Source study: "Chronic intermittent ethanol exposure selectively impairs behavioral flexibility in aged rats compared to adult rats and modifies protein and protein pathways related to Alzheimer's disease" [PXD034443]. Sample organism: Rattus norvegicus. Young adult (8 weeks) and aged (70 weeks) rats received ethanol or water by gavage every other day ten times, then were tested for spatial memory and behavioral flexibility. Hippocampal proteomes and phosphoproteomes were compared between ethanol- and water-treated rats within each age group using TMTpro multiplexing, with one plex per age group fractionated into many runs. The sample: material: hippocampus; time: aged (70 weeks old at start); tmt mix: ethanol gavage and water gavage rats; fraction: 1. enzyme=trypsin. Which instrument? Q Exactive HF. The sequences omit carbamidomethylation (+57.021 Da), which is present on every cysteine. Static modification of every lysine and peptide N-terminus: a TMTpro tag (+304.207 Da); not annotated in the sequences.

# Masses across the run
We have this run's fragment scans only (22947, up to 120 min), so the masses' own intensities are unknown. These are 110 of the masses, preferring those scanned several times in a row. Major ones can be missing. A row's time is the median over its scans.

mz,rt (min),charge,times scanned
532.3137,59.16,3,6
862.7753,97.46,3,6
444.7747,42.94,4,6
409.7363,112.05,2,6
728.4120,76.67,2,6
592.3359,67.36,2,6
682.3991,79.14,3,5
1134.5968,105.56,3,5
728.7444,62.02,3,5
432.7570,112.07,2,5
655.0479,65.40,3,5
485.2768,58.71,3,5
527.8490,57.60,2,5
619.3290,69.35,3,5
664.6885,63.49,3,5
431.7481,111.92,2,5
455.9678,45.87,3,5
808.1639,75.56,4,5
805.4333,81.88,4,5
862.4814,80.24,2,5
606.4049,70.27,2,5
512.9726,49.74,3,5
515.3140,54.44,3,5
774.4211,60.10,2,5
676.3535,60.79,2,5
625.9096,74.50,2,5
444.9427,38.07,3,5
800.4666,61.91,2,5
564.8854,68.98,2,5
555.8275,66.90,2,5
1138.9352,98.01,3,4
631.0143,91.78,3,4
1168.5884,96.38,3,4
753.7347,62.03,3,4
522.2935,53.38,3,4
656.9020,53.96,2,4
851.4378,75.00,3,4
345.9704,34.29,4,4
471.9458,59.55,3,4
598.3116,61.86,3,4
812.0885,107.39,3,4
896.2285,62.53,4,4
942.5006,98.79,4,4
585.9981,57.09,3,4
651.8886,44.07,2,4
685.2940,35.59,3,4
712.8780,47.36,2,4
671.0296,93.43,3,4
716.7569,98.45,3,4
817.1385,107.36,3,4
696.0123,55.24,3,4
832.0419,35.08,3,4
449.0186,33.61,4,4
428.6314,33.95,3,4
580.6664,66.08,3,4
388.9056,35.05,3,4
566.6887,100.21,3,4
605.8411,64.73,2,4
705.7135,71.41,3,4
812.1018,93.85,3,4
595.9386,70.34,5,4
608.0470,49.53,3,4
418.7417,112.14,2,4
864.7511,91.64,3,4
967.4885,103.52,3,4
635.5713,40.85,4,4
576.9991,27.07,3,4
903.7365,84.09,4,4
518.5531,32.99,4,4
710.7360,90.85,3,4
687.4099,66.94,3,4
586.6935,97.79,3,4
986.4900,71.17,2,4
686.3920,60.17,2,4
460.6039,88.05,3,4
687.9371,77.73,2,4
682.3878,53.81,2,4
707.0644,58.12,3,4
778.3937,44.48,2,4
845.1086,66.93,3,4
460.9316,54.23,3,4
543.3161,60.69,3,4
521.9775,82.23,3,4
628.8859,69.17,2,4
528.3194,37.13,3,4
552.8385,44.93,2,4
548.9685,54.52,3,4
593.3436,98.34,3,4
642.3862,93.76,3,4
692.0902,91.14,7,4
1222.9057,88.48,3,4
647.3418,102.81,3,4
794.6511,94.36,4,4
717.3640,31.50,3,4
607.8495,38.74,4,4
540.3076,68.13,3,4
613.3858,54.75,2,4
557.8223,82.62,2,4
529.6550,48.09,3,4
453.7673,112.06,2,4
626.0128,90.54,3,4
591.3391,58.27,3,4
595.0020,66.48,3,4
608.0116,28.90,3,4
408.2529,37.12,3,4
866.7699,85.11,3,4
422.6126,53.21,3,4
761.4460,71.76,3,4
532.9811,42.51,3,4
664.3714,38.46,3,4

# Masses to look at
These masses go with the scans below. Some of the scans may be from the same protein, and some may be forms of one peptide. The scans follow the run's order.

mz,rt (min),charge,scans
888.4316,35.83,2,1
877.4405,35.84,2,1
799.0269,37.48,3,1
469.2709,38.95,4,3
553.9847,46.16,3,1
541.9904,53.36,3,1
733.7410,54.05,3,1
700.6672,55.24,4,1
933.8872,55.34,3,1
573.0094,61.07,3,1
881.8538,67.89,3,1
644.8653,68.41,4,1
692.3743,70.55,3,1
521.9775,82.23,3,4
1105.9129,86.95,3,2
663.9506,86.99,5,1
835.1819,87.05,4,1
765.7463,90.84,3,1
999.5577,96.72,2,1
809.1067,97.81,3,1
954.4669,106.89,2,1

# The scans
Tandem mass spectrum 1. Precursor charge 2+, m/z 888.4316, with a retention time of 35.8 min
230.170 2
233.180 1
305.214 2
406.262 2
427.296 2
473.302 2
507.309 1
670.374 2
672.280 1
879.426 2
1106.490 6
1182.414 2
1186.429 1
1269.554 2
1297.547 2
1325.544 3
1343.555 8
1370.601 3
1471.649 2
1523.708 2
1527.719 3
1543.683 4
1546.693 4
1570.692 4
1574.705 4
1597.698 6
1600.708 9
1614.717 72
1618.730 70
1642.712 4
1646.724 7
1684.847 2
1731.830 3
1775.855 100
What each peak is:
1775.855	p
1106.490	y(6)
1325.544	b(8)
1370.601	y(8)
879.426	p-H2O^2
1297.547	a(8)
1269.554	y(7)
305.214	tag ion
406.262	b(1)
670.374	b(3)
507.309	b(2)
Candidates:
1. TTYPCSCEK with a sodium ion in place of a proton (+21.982 Da) (unlocalised) (prob. 40%)

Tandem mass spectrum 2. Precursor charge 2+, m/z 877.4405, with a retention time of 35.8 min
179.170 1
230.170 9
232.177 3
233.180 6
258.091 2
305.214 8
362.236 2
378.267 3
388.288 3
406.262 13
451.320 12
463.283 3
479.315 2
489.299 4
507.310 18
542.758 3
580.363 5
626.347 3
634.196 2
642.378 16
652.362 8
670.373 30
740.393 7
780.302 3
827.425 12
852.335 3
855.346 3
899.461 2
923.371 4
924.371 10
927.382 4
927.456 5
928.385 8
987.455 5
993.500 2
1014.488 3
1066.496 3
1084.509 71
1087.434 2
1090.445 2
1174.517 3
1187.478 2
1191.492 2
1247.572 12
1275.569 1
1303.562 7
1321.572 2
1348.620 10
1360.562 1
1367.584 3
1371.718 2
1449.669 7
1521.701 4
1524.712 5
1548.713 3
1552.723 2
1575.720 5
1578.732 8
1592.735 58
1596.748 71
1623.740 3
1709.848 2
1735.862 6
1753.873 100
What each peak is:
1753.873	p
1084.509	y(6)
670.373	b(3)
507.310	b(2)
642.378	a(3)
406.262	b(1)
451.320	y(1)
1247.572	y(7)
827.425	y(4)
1348.620	y(8)
652.362	b(3)-H2O
305.214	tag ion
740.393	y(3)
1303.562	b(8)
987.455	y(5)
580.363	y(2)
927.456	b(5)
489.299	b(2)-H2O
1014.488	b(6)
542.758	y(6)^2
1066.496	y(6)-H2O
1174.517	b(7)
378.267	a(1)
634.196	int PCSCE
479.315	a(2)
899.461	a(5)
258.091	int PC
1275.569	a(8)
Candidates:
1. TTYPCSCEK (prob. 99%)

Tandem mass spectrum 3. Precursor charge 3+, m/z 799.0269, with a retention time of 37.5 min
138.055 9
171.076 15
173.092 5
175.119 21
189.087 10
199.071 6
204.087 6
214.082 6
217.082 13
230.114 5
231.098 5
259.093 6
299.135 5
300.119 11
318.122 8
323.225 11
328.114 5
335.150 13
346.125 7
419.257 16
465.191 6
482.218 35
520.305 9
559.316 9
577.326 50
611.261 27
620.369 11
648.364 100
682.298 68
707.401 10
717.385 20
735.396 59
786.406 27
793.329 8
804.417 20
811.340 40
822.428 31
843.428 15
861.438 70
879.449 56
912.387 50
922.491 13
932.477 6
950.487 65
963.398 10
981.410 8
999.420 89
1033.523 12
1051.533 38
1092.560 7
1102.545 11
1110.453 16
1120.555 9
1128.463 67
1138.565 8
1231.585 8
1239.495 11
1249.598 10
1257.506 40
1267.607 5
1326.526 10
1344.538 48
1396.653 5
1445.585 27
What each peak is:
648.364	b(4)
999.420	y(8)
861.438	b(7)-H2O
682.298	y(5)
1128.463	y(9)
950.487	b(8)
735.396	b(5)
879.449	b(7)
577.326	b(3)
912.387	y(7)
1344.538	y(11)
1257.506	y(10)
811.340	y(6)
1051.533	b(9)
482.218	y(3)
822.428	b(6)
611.261	y(4)
1445.585	y(12)
175.119	y(1)
804.417	b(6)-H2O
717.385	b(5)-H2O
419.257	b(1)
1110.453	y(9)-H2O
171.076	int TS-H2O
217.082	int SE
335.150	y(2)
922.491	a(8)
1033.523	b(9)-H2O
620.369	a(4)
1239.495	y(10)-H2O
189.087	int TS
707.401	a(5)
1249.598	b(11)-H2O
1326.526	y(11)-H2O
1120.555	b(10)-H2O
559.316	b(3)-H2O
520.305	b(2)
981.410	y(8)-H2O
318.122	y(2)-NH3
1138.565	b(10)
793.329	y(6)-H2O
346.125	int SEE
932.477	b(8)-H2O
465.191	y(3)-NH3
199.071	int SE-H2O
259.093	int EE
328.114	int SEE-H2O
1396.653	b(12)
1267.607	b(11)
173.092	int AT
231.098	int TE
230.114	int TGA
Candidates:
1. NTGASSGATSEESTEAEFCR (prob. 99%)

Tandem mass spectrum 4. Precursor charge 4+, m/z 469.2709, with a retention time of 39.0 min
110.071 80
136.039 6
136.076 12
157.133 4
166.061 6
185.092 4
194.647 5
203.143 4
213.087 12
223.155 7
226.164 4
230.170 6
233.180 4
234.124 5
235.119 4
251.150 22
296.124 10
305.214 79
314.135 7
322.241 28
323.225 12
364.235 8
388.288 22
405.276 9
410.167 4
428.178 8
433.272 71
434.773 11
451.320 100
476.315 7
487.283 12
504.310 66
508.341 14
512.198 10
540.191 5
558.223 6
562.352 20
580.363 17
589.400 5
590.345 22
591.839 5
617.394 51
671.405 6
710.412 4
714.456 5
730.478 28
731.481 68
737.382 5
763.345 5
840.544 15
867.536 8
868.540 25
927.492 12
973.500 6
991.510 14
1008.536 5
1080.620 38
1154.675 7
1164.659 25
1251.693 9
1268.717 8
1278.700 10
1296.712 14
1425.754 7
What each peak is:
451.320	y(1)
110.071	immonium H
305.214	tag ion
433.272	b(1)
504.310	b(2)
617.394	b(3)
730.478	b(4)
251.150	int LH
562.352	y(2)-H2O
580.363	y(2)
213.087	int PD
487.283	b(2)-NH3
296.124	int PDT-H2O
405.276	a(1)
364.235	int ILH
867.536	b(5)
428.178	int PDTN
314.135	int PDT
223.155	int LH-CO
476.315	a(2)
589.400	a(3)
226.164	y(1)^2
235.119	int HP
185.092	int PD-CO
Candidates:
1. QAILHPDTNEK (prob. 99%)

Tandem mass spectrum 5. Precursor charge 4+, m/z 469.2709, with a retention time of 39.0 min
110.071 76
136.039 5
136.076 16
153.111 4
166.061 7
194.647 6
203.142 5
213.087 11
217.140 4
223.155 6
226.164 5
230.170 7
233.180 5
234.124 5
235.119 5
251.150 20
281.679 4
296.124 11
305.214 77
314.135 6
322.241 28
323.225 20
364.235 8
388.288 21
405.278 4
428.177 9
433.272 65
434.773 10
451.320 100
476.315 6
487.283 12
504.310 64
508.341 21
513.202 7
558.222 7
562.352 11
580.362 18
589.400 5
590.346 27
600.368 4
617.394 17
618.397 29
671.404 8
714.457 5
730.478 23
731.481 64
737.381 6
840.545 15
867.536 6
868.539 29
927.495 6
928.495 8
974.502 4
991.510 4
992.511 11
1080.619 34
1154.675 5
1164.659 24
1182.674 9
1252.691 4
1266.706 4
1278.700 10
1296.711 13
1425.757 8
Same precursor as scan 4 and at about the same time. Recurring here: scan 4's b(1), b(2), b(3), b(4), b(5), y(1), y(1)^2 and y(2).
What each peak is:
451.320	y(1)
305.214	tag ion
110.071	immonium H
433.272	b(1)
504.310	b(2)
730.478	b(4)
580.362	y(2)
617.394	b(3)
487.283	b(2)-NH3
562.352	y(2)-H2O
296.124	int PDT-H2O
428.177	int PDTN
364.235	int ILH
476.315	a(2)
314.135	int PDT
867.536	b(5)
589.400	a(3)
226.164	y(1)^2
405.278	a(1)
281.679	y(2)-H2O^2
600.368	b(3)-NH3
Candidates:
1. QAILHPDTNEK (prob. 99%)

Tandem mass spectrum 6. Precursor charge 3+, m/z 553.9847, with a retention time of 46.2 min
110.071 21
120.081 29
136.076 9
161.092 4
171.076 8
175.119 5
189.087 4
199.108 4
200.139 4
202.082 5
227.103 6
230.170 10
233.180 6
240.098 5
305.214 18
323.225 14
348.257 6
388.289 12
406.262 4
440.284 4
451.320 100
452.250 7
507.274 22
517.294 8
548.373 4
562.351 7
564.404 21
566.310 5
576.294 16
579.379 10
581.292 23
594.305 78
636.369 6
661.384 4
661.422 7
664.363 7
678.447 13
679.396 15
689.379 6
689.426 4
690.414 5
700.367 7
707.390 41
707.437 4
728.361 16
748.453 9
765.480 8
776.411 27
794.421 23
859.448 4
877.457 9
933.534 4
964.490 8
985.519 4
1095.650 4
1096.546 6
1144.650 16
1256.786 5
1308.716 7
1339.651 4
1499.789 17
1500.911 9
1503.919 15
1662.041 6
What each peak is:
451.320	y(1)
594.305	b(3)
707.390	b(4)
776.411	b(5)-H2O
794.421	b(5)
507.274	b(2)
564.404	y(2)
305.214	tag ion
576.294	b(3)-H2O
679.396	a(4)
678.447	y(3)
877.457	b(6)-H2O
748.453	y(4)-NH3
171.076	int ST-H2O
765.480	y(4)
964.490	b(7)-H2O
661.422	y(3)-NH3
1096.546	b(8)
689.379	b(4)-H2O
566.310	a(3)
202.082	int SN
189.087	int ST
161.092	int ST-CO
Candidates:
1. SDSISTSNIK (prob. 99%)

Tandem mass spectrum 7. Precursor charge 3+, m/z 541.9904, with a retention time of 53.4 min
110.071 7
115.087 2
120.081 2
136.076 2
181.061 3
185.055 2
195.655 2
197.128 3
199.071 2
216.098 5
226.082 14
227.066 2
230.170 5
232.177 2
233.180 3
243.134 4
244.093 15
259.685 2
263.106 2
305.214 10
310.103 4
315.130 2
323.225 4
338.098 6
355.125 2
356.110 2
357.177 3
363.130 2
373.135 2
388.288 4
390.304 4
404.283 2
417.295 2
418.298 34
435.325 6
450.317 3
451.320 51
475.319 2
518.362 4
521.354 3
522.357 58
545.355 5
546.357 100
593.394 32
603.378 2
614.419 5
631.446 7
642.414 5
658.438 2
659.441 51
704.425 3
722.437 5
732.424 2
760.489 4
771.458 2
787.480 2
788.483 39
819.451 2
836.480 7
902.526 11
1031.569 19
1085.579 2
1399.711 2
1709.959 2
What each peak is:
546.357	b(2)
522.357	y(2)
659.441	b(3)
451.320	y(1)
788.483	b(4)
418.298	b(1)
593.394	y(3)
1031.569	b(6)
244.093	int EN
226.082	int EN-H2O
902.526	b(5)
305.214	tag ion
631.446	a(3)
836.480	y(5)
642.414	b(3)-NH3
216.098	int EN-CO
722.437	y(4)
390.304	a(1)
243.134	int IE
518.362	a(2)
760.489	a(4)
704.425	y(4)-H2O
357.177	int IEN
1085.579	b(7)-NH3
315.130	int NEA
355.125	int ENE-H2O
373.135	int ENE
819.451	y(5)-NH3
771.458	b(4)-NH3
Candidates:
1. LQIENEAAK (prob. 99%)

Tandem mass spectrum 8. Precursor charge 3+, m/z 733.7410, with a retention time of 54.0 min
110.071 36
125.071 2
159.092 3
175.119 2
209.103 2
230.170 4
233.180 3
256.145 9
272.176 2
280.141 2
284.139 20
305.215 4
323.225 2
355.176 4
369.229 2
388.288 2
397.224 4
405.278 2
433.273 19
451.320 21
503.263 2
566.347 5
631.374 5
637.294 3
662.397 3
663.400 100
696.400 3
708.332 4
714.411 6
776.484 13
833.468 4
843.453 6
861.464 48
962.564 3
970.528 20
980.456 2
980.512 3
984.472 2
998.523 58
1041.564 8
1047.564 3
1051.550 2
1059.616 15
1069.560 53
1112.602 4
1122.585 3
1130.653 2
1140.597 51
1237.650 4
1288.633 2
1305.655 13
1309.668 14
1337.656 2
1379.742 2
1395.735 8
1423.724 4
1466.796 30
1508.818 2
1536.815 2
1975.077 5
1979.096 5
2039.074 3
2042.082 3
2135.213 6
What each peak is:
663.400	y(3)
998.523	b(6)
1069.560	b(7)
1140.597	b(8)
861.464	b(5)
110.071	immonium H
451.320	y(1)
284.139	int PW
970.528	a(6)
433.273	b(1)
1059.616	y(6)
776.484	y(4)
256.145	int PW-CO
1395.735	a(10)
1041.564	a(7)
843.453	b(5)-H2O
714.411	b(4)-H2O
631.374	b(3)
566.347	y(2)
305.215	tag ion
833.468	a(5)
1423.724	b(10)
1112.602	a(8)
397.224	int PWI
1237.650	b(9)
355.176	int APW
980.512	b(6)-H2O
1122.585	b(8)-H2O
637.294	int PTTEHA
962.564	y(5)
159.092	immonium W
1051.550	b(7)-H2O
209.103	int HA
1130.653	y(7)
280.141	int HAA
1508.818	a(11)
405.278	a(1)
1536.815	b(11)
Candidates:
1. QPTTEHAAPWIPDK (prob. 99%)

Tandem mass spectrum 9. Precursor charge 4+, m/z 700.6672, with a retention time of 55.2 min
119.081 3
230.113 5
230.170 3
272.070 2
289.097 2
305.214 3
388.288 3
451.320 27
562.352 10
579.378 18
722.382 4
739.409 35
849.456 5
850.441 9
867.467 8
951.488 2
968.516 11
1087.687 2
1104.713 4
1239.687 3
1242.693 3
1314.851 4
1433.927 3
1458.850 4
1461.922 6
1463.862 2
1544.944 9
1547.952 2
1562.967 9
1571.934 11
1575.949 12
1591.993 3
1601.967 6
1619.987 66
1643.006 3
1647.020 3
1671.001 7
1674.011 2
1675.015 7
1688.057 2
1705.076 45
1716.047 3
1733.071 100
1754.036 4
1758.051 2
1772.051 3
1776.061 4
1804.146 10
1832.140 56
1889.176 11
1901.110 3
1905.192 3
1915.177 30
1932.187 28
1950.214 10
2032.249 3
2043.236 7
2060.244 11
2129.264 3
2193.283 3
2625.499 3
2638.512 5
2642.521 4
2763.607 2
What each peak is:
1733.071	b(10)
1619.987	b(9)
1832.140	b(11)
1705.076	a(10)
739.409	y(3)
1915.177	b(12)-H2O
451.320	y(1)
579.378	y(2)
968.516	y(5)
562.352	y(2)-NH3
1804.146	a(11)
1544.944	b(8)-H2O
1562.967	b(8)
850.441	y(4)-NH3
867.467	y(4)
2043.236	b(13)-H2O
1601.967	b(9)-H2O
1461.922	b(7)
849.456	y(4)-H2O
230.113	int TQ
722.382	y(3)-NH3
1104.713	b(4)
1314.851	b(6)
305.214	tag ion
1591.993	a(9)
1716.047	b(10)-NH3
1433.927	a(7)
289.097	int QC
1087.687	b(4)-NH3
951.488	y(5)-NH3
Candidates:
1. RPNKPLFTGLVTQCQK (prob. 99%)

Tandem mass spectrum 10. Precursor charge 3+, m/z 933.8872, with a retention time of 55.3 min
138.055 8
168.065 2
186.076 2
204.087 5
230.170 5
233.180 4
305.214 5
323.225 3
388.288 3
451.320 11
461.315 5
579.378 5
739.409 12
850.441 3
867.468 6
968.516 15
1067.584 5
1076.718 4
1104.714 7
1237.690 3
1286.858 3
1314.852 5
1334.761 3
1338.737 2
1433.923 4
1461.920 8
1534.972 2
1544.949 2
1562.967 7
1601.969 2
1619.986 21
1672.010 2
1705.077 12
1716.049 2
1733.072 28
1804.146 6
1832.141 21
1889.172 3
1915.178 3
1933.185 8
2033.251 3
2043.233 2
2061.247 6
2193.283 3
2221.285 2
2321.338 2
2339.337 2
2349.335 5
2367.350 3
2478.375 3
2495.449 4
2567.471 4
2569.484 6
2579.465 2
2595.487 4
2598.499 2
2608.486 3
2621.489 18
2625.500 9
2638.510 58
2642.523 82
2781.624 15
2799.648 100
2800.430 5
Same neutral mass as scan 9, at another charge and at about the same time. Shared peaks include scan 9's b(9), b(10), b(11), y(1), y(2), y(3), y(4) and y(5).
What each peak is:
2799.648	p
1733.072	b(10)
1619.986	b(9)
1832.141	b(11)
968.516	y(5)
739.409	y(3)
1705.077	a(10)
451.320	y(1)
1933.185	b(12)
1461.920	b(7)
1562.967	b(8)
1104.714	b(4)
2061.247	b(13)
1804.146	a(11)
867.468	y(4)
461.315	b(1)
1314.852	b(6)
1067.584	y(6)
2349.335	b(15)
579.378	y(2)
305.214	tag ion
1433.923	a(7)
1076.718	a(4)
1915.178	b(12)-H2O
1237.690	y(8)
850.441	y(4)-NH3
1286.858	a(6)
2033.251	a(13)
2193.283	a(14)
1338.737	y(9)
2221.285	b(14)
1544.949	b(8)-H2O
1601.969	b(9)-H2O
2321.338	y(15)-H2O
2339.337	y(15)
2043.233	b(13)-H2O
1534.972	a(8)
1716.049	b(10)-NH3
Candidates:
1. RPNKPLFTGLVTQCQK (prob. 99%)

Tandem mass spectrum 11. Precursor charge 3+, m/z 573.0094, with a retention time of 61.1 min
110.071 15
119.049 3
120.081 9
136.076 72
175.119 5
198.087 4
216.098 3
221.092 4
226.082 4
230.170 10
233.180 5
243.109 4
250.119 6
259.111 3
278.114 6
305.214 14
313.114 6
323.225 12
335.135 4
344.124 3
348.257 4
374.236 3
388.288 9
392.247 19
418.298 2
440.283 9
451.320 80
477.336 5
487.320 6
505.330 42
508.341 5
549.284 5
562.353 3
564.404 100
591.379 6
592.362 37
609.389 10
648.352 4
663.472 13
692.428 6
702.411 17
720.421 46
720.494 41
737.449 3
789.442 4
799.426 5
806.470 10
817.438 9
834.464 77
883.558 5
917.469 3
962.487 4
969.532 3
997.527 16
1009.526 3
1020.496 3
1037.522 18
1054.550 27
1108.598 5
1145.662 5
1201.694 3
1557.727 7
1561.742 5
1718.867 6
What each peak is:
564.404	y(2)
451.320	y(1)
834.464	b(5)
136.076	immonium Y
720.421	b(4)
505.330	b(2)
720.494	y(4)
592.362	b(3)
1054.550	b(7)
392.247	b(1)
1037.522	b(7)-NH3
702.411	b(4)-H2O
997.527	b(6)
305.214	tag ion
663.472	y(3)
806.470	a(5)
817.438	b(5)-NH3
278.114	int NY
487.320	b(2)-H2O
692.428	a(4)
250.119	int NY-CO
477.336	a(2)
883.558	y(5)
198.087	int SQ-H2O
243.109	int QN
221.092	int YG
335.135	int NYG
216.098	int SQ
969.532	a(6)
Candidates:
1. SLSQNYGVLK (prob. 99%)

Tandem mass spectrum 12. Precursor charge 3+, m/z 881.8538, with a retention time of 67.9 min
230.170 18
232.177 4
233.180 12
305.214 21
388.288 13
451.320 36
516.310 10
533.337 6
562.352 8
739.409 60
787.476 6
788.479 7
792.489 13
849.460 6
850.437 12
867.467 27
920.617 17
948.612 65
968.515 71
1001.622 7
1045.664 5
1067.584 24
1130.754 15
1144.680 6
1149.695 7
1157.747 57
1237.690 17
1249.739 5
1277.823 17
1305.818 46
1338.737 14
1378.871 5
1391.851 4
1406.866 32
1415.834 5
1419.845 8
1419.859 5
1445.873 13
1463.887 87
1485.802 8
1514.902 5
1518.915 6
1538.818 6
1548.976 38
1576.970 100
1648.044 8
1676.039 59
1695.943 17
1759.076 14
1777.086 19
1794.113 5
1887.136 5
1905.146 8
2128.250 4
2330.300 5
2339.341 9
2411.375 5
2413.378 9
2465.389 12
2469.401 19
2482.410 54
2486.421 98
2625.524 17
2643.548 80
Against scan 9, this peptide measures about 156.10 Da lighter. The peaks in common include scan 9's y(1), y(3), y(4) and y(5). Moved by the same mass: that scan's b(4) to 948.612 (b(3) here), b(7) to 1305.818 (b(6) here), b(8) to 1406.866 (b(7) here), b(9) to 1463.887 (b(8) here), b(10) to 1576.970 (b(9) here).
What each peak is:
1576.970	b(9)
1463.887	b(8)
2643.548	p
968.515	y(5)
948.612	b(3)
739.409	y(3)
1676.039	b(10)
1305.818	b(6)
1548.976	a(9)
451.320	y(1)
1406.866	b(7)
867.467	y(4)
1067.584	y(6)
305.214	tag ion
1777.086	b(11)
920.617	a(3)
1277.823	a(6)
1237.690	y(8)
1695.943	y(12)
1338.737	y(9)
1759.076	b(11)-H2O
1445.873	b(8)-H2O
850.437	y(4)-NH3
516.310	b(2)
562.352	y(2)-NH3
1648.044	a(10)
1905.146	b(12)
1485.802	y(10)
849.460	y(4)-H2O
1045.664	b(4)
1378.871	a(7)
1887.136	b(12)-H2O
2128.250	y(13)
Candidates:
1. PNKPLFTGLVTQCQK (prob. 99%)

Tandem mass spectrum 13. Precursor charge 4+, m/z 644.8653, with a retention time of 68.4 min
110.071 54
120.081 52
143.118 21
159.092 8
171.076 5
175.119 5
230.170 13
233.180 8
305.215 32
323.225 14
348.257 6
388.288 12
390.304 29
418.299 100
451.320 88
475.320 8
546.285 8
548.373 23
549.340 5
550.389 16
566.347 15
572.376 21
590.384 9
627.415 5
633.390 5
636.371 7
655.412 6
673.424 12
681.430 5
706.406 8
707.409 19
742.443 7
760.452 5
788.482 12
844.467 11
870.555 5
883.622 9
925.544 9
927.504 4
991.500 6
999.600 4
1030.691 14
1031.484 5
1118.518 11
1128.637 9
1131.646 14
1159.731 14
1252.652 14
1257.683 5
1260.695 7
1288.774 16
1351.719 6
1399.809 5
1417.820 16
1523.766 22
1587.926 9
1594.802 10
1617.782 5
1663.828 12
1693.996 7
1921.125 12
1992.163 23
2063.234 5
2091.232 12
What each peak is:
418.299	b(1)
451.320	y(1)
120.081	immonium F
305.215	tag ion
390.304	a(1)
572.376	b(3)
1417.820	y(6)
1288.774	y(5)
1159.731	y(4)
1030.691	y(3)
673.424	b(4)
883.622	y(2)
1587.926	y(8)
742.443	b(5)-H2O
655.412	b(4)-H2O
760.452	b(5)
1399.809	y(6)-H2O
Candidates:
1. IPGTSNN(deam)GLEEEFKK (prob. 85%)
2. IPGTSN(deam)NGLEEEFKK (prob. 5%)

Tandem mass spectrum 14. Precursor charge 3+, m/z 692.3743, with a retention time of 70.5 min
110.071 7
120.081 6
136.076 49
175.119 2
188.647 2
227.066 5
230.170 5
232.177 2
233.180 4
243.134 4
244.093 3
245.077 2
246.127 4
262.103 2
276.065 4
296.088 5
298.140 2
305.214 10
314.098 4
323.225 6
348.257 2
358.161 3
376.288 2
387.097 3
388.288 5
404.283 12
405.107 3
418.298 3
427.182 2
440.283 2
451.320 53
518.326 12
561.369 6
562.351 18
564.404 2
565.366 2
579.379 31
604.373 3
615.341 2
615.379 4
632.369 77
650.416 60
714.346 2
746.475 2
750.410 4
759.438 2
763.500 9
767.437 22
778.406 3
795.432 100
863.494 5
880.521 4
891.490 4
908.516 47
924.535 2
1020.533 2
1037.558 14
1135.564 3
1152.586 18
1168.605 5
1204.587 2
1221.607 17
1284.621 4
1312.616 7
What each peak is:
795.432	b(4)
632.369	b(3)
650.416	y(3)
451.320	y(1)
136.076	immonium Y
908.516	b(5)
579.379	y(2)
767.437	a(4)
1152.586	b(7)
562.351	y(2)-NH3
1037.558	b(6)
518.326	b(2)
404.283	b(1)
305.214	tag ion
763.500	y(4)
1312.616	b(8)
561.369	y(2)-H2O
227.066	int ED-H2O
880.521	a(5)
276.065	int DC
891.490	b(5)-NH3
1284.621	a(8)
243.134	int IE
387.097	int EDC-H2O
778.406	b(4)-NH3
358.161	int IED
405.107	int EDC
1135.564	b(7)-NH3
604.373	a(3)
376.288	a(1)
1020.533	b(6)-NH3
615.341	b(3)-NH3
746.475	y(4)-NH3
245.077	int ED
Candidates:
1. VNNYIEDCIAQK (prob. 99%)

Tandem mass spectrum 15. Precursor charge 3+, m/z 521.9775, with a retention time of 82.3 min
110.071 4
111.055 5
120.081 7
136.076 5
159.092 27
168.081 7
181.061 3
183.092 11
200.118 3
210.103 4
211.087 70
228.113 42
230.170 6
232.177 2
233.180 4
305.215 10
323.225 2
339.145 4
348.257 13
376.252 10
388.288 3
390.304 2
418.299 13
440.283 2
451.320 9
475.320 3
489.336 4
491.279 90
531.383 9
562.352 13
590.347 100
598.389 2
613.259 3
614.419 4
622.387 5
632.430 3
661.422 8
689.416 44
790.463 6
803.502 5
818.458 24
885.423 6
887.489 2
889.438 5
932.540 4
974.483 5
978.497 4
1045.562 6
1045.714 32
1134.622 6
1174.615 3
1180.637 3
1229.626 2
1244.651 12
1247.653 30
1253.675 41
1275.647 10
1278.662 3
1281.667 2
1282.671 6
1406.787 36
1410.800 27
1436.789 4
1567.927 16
What each peak is: none made
Candidates: no confident match

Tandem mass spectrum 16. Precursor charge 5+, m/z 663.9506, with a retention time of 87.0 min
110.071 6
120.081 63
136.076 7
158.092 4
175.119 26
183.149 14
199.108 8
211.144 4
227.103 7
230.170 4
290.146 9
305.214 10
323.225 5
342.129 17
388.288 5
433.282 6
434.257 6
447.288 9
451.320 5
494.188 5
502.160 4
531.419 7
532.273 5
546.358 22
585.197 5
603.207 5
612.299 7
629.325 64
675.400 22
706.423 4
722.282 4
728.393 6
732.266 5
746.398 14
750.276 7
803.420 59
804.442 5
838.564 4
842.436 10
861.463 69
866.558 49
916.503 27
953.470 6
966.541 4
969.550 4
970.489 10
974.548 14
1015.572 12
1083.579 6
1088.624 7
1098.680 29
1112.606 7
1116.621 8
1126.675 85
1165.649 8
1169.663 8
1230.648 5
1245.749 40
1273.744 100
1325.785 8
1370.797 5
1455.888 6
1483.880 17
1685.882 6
What each peak is:
1273.744	b(5)
1126.675	b(4)
629.325	y(5)
120.081	immonium F
866.558	b(2)
1245.749	a(5)
1098.680	a(4)
175.119	y(1)
1483.880	b(7)
342.129	int PED
183.149	int PI-CO
305.214	tag ion
970.489	y(8)
842.436	y(7)
290.146	y(2)
199.108	int PE-CO
136.076	immonium Y
750.276	int PEDCTF
227.103	int PE
612.299	y(5)-NH3
953.470	y(8)-NH3
728.393	y(6)
1455.888	a(7)
1083.579	y(9)
434.257	b(1)
532.273	y(4)
1370.797	b(6)
603.207	int PEDCT
1230.648	y(10)
502.160	int PEDC
838.564	a(2)
211.144	int PI
158.092	y(1)-NH3
Candidates:
1. EKPYFPIPEDCTFIQNVPLEDR (prob. 99%)

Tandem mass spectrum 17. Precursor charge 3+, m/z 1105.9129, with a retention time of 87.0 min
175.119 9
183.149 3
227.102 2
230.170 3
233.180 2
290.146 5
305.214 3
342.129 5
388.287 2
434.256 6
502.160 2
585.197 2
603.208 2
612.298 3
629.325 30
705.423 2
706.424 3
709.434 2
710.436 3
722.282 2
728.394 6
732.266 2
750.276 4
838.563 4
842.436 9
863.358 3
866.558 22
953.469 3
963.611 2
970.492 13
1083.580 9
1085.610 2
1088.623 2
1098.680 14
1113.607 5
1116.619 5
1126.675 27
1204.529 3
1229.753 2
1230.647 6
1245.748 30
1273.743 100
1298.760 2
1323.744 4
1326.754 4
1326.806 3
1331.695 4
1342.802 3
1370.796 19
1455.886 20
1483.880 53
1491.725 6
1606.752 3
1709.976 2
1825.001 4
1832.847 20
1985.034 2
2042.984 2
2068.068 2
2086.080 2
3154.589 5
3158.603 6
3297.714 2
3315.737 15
Same neutral mass as scan 16, in a different charge state and at about the same time. Recurring here: scan 16's y(1), y(2), y(5), y(6), y(7), y(8), y(9) and y(10).
What each peak is:
1273.743	b(5)
1483.880	b(7)
1245.748	a(5)
629.325	y(5)
1126.675	b(4)
866.558	b(2)
1832.847	y(15)
1455.886	a(7)
1370.796	b(6)
3315.737	p
1098.680	a(4)
970.492	y(8)
842.436	y(7)
1083.580	y(9)
175.119	y(1)
1491.725	y(12)
1230.647	y(10)
728.394	y(6)
434.256	b(1)
290.146	y(2)
342.129	int PED
750.276	int PEDCTF
1825.001	b(10)
838.563	a(2)
1331.695	y(11)
953.469	y(8)-NH3
1606.752	y(13)
612.298	y(5)-NH3
1342.802	a(6)
305.214	tag ion
2086.080	b(12)
1709.976	b(9)
502.160	int PEDC
603.208	int PEDCT
2068.068	b(12)-H2O
227.102	int PE
2042.984	y(17)
963.611	b(3)
1985.034	b(11)
Candidates:
1. EKPYFPIPEDCTFIQNVPLEDR (prob. 99%)

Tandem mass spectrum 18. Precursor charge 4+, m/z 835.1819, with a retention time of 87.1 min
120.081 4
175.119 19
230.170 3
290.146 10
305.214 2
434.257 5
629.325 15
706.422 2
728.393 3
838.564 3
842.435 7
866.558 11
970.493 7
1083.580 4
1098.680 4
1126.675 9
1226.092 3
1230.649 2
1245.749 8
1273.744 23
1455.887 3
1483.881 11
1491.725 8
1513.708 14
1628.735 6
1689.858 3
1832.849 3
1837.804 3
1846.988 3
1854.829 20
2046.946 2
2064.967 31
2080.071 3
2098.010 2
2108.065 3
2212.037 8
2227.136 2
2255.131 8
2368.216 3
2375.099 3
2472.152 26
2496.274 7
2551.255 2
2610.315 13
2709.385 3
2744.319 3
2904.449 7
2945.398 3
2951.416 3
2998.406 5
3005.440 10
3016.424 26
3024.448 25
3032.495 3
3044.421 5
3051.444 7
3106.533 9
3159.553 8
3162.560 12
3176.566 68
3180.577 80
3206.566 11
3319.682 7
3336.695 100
Relative to scan 17, the neutral mass is about 21.98 Da heavier. Shared peaks include that scan's y(2), y(5), y(6), y(7), y(8), y(9), y(10) and y(12). Shifted by that mass: scan 17's b(10) to 1846.988, b(12) to 2108.065, y(13) to 1628.735, y(15) to 1854.829, y(17) to 2064.967.
What each peak is:
2064.967	y(17)
2472.152	y(20)
1273.744	b(5)
1854.829	y(15)
175.119	y(1)
629.325	y(5)
2610.315	b(16)
1483.881	b(7)
866.558	b(2)
290.146	y(2)
1126.675	b(4)
2255.131	b(13)
2212.037	y(18)
1491.725	y(12)
1245.749	a(5)
970.493	y(8)
842.435	y(7)
2904.449	y(21)
2496.274	b(15)
1628.735	y(13)
434.257	b(1)
1098.680	a(4)
1083.580	y(9)
120.081	immonium F
2375.099	y(19)
728.393	y(6)
2108.065	b(12)
2709.385	b(17)
2080.071	a(12)
1846.988	b(10)
838.564	a(2)
1455.887	a(7)
1837.804	y(15)-NH3
2368.216	b(14)
2046.946	y(17)-H2O
1230.649	y(10)
2227.136	a(13)
305.214	tag ion
Candidates:
1. EKPYFPIPEDCTFIQNVPLEDR plus a sodium ion in place of a proton (+21.982 Da), site not determined (prob. 90%)

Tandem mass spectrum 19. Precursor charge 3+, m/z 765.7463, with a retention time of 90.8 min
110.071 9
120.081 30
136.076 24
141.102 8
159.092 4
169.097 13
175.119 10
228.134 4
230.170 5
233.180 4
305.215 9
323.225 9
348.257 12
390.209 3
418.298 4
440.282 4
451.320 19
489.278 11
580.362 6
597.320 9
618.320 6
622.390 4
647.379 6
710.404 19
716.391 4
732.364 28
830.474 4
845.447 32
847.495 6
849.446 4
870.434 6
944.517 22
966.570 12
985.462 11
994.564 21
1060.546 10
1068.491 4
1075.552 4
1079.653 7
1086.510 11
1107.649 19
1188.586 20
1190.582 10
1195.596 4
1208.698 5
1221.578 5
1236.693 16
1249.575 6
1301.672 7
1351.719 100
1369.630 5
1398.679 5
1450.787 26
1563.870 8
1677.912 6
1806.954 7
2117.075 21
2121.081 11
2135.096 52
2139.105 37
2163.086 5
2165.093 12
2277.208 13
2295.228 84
What each peak is:
1351.719	b(9)
2295.228	p
845.447	y(7)
120.081	immonium F
732.364	y(6)
1450.787	b(10)
944.517	y(8)
994.564	b(6)
1188.586	y(10)
1107.649	b(7)
1236.693	b(8)
966.570	a(6)
489.278	y(4)
175.119	y(1)
305.215	tag ion
1563.870	b(11)
1079.653	a(7)
1301.672	y(11)
1806.954	b(13)
1677.912	b(12)
847.495	b(5)
618.320	y(5)
647.379	b(3)
1208.698	a(8)
228.134	int LN
830.474	b(5)-NH3
390.209	y(3)
Candidates:
1. RGEVTFLEDVLNEVQSR (prob. 99%)

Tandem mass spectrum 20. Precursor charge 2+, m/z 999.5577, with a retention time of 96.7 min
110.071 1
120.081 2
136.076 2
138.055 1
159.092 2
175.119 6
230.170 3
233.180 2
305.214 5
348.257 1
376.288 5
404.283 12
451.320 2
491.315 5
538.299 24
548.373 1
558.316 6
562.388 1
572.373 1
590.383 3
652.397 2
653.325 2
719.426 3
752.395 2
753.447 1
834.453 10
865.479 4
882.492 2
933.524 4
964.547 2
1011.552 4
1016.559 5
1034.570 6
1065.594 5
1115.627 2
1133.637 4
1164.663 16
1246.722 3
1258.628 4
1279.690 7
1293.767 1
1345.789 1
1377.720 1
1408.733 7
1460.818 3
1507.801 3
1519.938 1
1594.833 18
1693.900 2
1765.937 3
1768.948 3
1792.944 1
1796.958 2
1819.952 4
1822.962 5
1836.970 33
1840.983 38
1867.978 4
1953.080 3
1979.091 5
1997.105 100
What each peak is:
538.299	y(4)
1594.833	y(14)
1164.663	y(10)
404.283	b(1)
834.453	b(5)
1408.733	y(12)
1279.690	y(11)
175.119	y(1)
1034.570	b(7)
1016.559	b(7)-H2O
491.315	b(2)
376.288	a(1)
1065.594	y(9)
305.214	tag ion
933.524	b(6)
865.479	y(7)
1133.637	b(8)
1460.818	b(11)
1507.801	y(13)
1246.722	b(9)
590.383	b(3)
719.426	b(4)
1115.627	b(8)-H2O
653.325	y(5)
964.547	y(8)
136.076	immonium Y
752.395	y(6)
562.388	a(3)
1345.789	b(10)
572.373	b(3)-H2O
Candidates:
1. VSVEDVTVLVDYTVR (prob. 99%)

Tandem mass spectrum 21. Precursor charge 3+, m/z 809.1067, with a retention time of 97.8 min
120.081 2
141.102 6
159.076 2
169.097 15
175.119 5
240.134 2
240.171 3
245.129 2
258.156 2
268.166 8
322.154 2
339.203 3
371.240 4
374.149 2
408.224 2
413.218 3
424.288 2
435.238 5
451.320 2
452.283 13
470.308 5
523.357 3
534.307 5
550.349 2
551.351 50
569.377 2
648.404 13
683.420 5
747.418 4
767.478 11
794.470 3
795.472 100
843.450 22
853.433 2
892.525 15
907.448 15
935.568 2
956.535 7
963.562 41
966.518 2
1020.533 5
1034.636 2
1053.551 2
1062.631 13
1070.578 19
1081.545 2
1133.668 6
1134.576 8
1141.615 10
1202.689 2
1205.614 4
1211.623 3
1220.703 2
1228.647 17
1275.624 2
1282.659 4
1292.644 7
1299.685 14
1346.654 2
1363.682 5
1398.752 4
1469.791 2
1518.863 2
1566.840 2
What each peak is:
795.472	b(4)
551.351	b(2)
963.562	b(6)
843.450	y(7)-CH4SO
1070.578	y(9)-CH4SO
1228.647	y(11)-CH4SO
169.097	int PA
892.525	b(5)
907.448	y(7)
1299.685	y(12)-CH4SO
452.283	b(1)
648.404	b(3)
1062.631	b(7)
767.478	a(4)
1141.615	y(10)-CH4SO
1134.576	y(9)
268.166	int PAV
956.535	y(8)-CH4SO
1292.644	y(11)
141.102	int PA-CO
1133.668	b(8)
435.238	y(3)
1363.682	y(12)
175.119	y(1)
683.420	y(6)-CH4SO
534.307	y(4)
470.308	y(4)-CH4SO
1020.533	y(8)
747.418	y(6)
1398.752	y(13)-CH4SO
371.240	y(3)-CH4SO
1205.614	y(10)
413.218	int PFPA
339.203	int PAVA
523.357	a(2)
322.154	y(2)
1518.863	b(12)
935.568	a(6)
1034.636	a(7)
1469.791	y(14)-CH4SO
424.288	a(1)
159.076	int AS
1275.624	y(11)-NH3
120.081	immonium F
569.377	y(5)-CH4SO
1566.840	y(15)-CH4SO
374.149	int CNV
1346.654	y(12)-NH3
1220.703	b(9)
245.129	int PF
258.156	y(2)-CH4SO
1202.689	b(9)-H2O
Candidates:
1. FVPFPAVASANICNVVLM(ox)R (prob. 99%)

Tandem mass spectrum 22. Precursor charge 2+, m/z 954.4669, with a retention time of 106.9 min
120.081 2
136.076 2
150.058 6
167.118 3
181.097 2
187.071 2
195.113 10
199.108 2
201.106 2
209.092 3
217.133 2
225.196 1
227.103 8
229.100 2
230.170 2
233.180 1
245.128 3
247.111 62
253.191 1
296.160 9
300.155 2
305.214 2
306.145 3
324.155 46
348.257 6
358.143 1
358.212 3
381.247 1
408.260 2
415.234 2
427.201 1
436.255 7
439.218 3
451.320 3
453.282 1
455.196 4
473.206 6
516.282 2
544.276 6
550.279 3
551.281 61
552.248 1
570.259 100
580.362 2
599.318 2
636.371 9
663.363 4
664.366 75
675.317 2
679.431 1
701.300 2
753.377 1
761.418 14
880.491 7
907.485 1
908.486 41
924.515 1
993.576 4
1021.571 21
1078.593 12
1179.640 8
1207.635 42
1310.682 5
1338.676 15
What each peak is:
570.259	y(5)
664.366	b(3)
247.111	y(2)
551.281	b(2)
324.155	int PPE
1207.635	b(8)
908.486	b(5)
1021.571	b(6)
1338.676	b(9)
761.418	b(4)
1078.593	b(7)
195.113	int PP
636.371	a(3)
227.103	int PE
1179.640	a(8)
880.491	a(5)
436.255	b(1)
473.206	y(4)
150.058	y(1)
544.276	int PFLGE
1310.682	a(9)
993.576	a(6)
455.196	y(4)-H2O
209.092	int PE-H2O
245.128	int PF
358.212	int IPF
167.118	int PP-CO
306.145	int PPE-H2O
675.317	int PFLGEM
300.155	int LGE
415.234	int PFLG
305.214	tag ion
199.108	int PE-CO
217.133	int PF-CO
120.081	immonium F
408.260	a(1)
187.071	int GE
701.300	y(6)
229.100	y(2)-H2O
358.143	y(3)-H2O
552.248	y(5)-H2O
Candidates:
1. MDIPFLGEMPPEPM (prob. 99%)

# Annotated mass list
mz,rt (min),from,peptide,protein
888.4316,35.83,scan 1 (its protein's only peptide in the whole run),TTYPCSCEK with a sodium ion in place of a proton (+21.982 Da); the site is not settled (only a guess),"Cd82, if the peptide is right (rests on one peptide)"
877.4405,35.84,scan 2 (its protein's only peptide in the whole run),TTYPCSCEK,Cd82 (rests on one peptide)
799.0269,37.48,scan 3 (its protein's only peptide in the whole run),NTGASSGATSEESTEAEFCR,Stim1 (rests on one peptide)
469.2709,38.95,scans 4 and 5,QAILHPDTNEK,Sfxn5
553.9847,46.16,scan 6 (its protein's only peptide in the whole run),SDSISTSNIK,Ncbp3 (rests on one peptide)
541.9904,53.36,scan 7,LQIENEAAK,Kif5c
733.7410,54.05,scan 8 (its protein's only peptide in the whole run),QPTTEHAAPWIPDK,Plekhf1 (rests on one peptide)
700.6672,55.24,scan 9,RPNKPLFTGLVTQCQK,Naxe
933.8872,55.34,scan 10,RPNKPLFTGLVTQCQK,Naxe
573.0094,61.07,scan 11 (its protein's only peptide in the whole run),SLSQNYGVLK,Prdx2 (rests on one peptide)
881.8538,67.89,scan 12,PNKPLFTGLVTQCQK,Naxe
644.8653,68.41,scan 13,IPGTSNN(deam)GLEEEFKK,Ptpra
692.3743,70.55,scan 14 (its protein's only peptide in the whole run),VNNYIEDCIAQK,Vps33a (rests on one peptide)
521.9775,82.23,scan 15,unknown,-
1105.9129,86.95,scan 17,EKPYFPIPEDCTFIQNVPLEDR,Hnrnpu
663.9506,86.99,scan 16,EKPYFPIPEDCTFIQNVPLEDR,Hnrnpu
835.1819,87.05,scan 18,EKPYFPIPEDCTFIQNVPLEDR + a sodium ion in place of a proton (+21.982 Da) (site open),Hnrnpu
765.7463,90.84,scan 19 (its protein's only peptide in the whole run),RGEVTFLEDVLNEVQSR,Rars2 (rests on one peptide)
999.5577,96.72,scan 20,VSVEDVTVLVDYTVR,Ptpra
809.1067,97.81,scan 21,FVPFPAVASANICNVVLM(ox)R,Sfxn5
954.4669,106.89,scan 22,MDIPFLGEMPPEPM,Naxe

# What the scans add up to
- Scans 4, 5 and 21: 2 peptides of Sideroflexin-5 (Sfxn5, Q8CFD0). These scans cover residues 94-104 and 204-222 of its 342 residues.
- Scans 9, 10, 12 and 22: 3 peptides of NAD(P)H-hydrate epimerase (Naxe, B0BNM1). These scans cover residues 139-168 of its 282 residues.
- Scans 13 and 20: 2 peptides of Receptor-type tyrosine-protein phosphatase alpha (Ptpra, A0A8J8YBN3). These scans cover residues 392-406 and 550-564 of its 827 residues.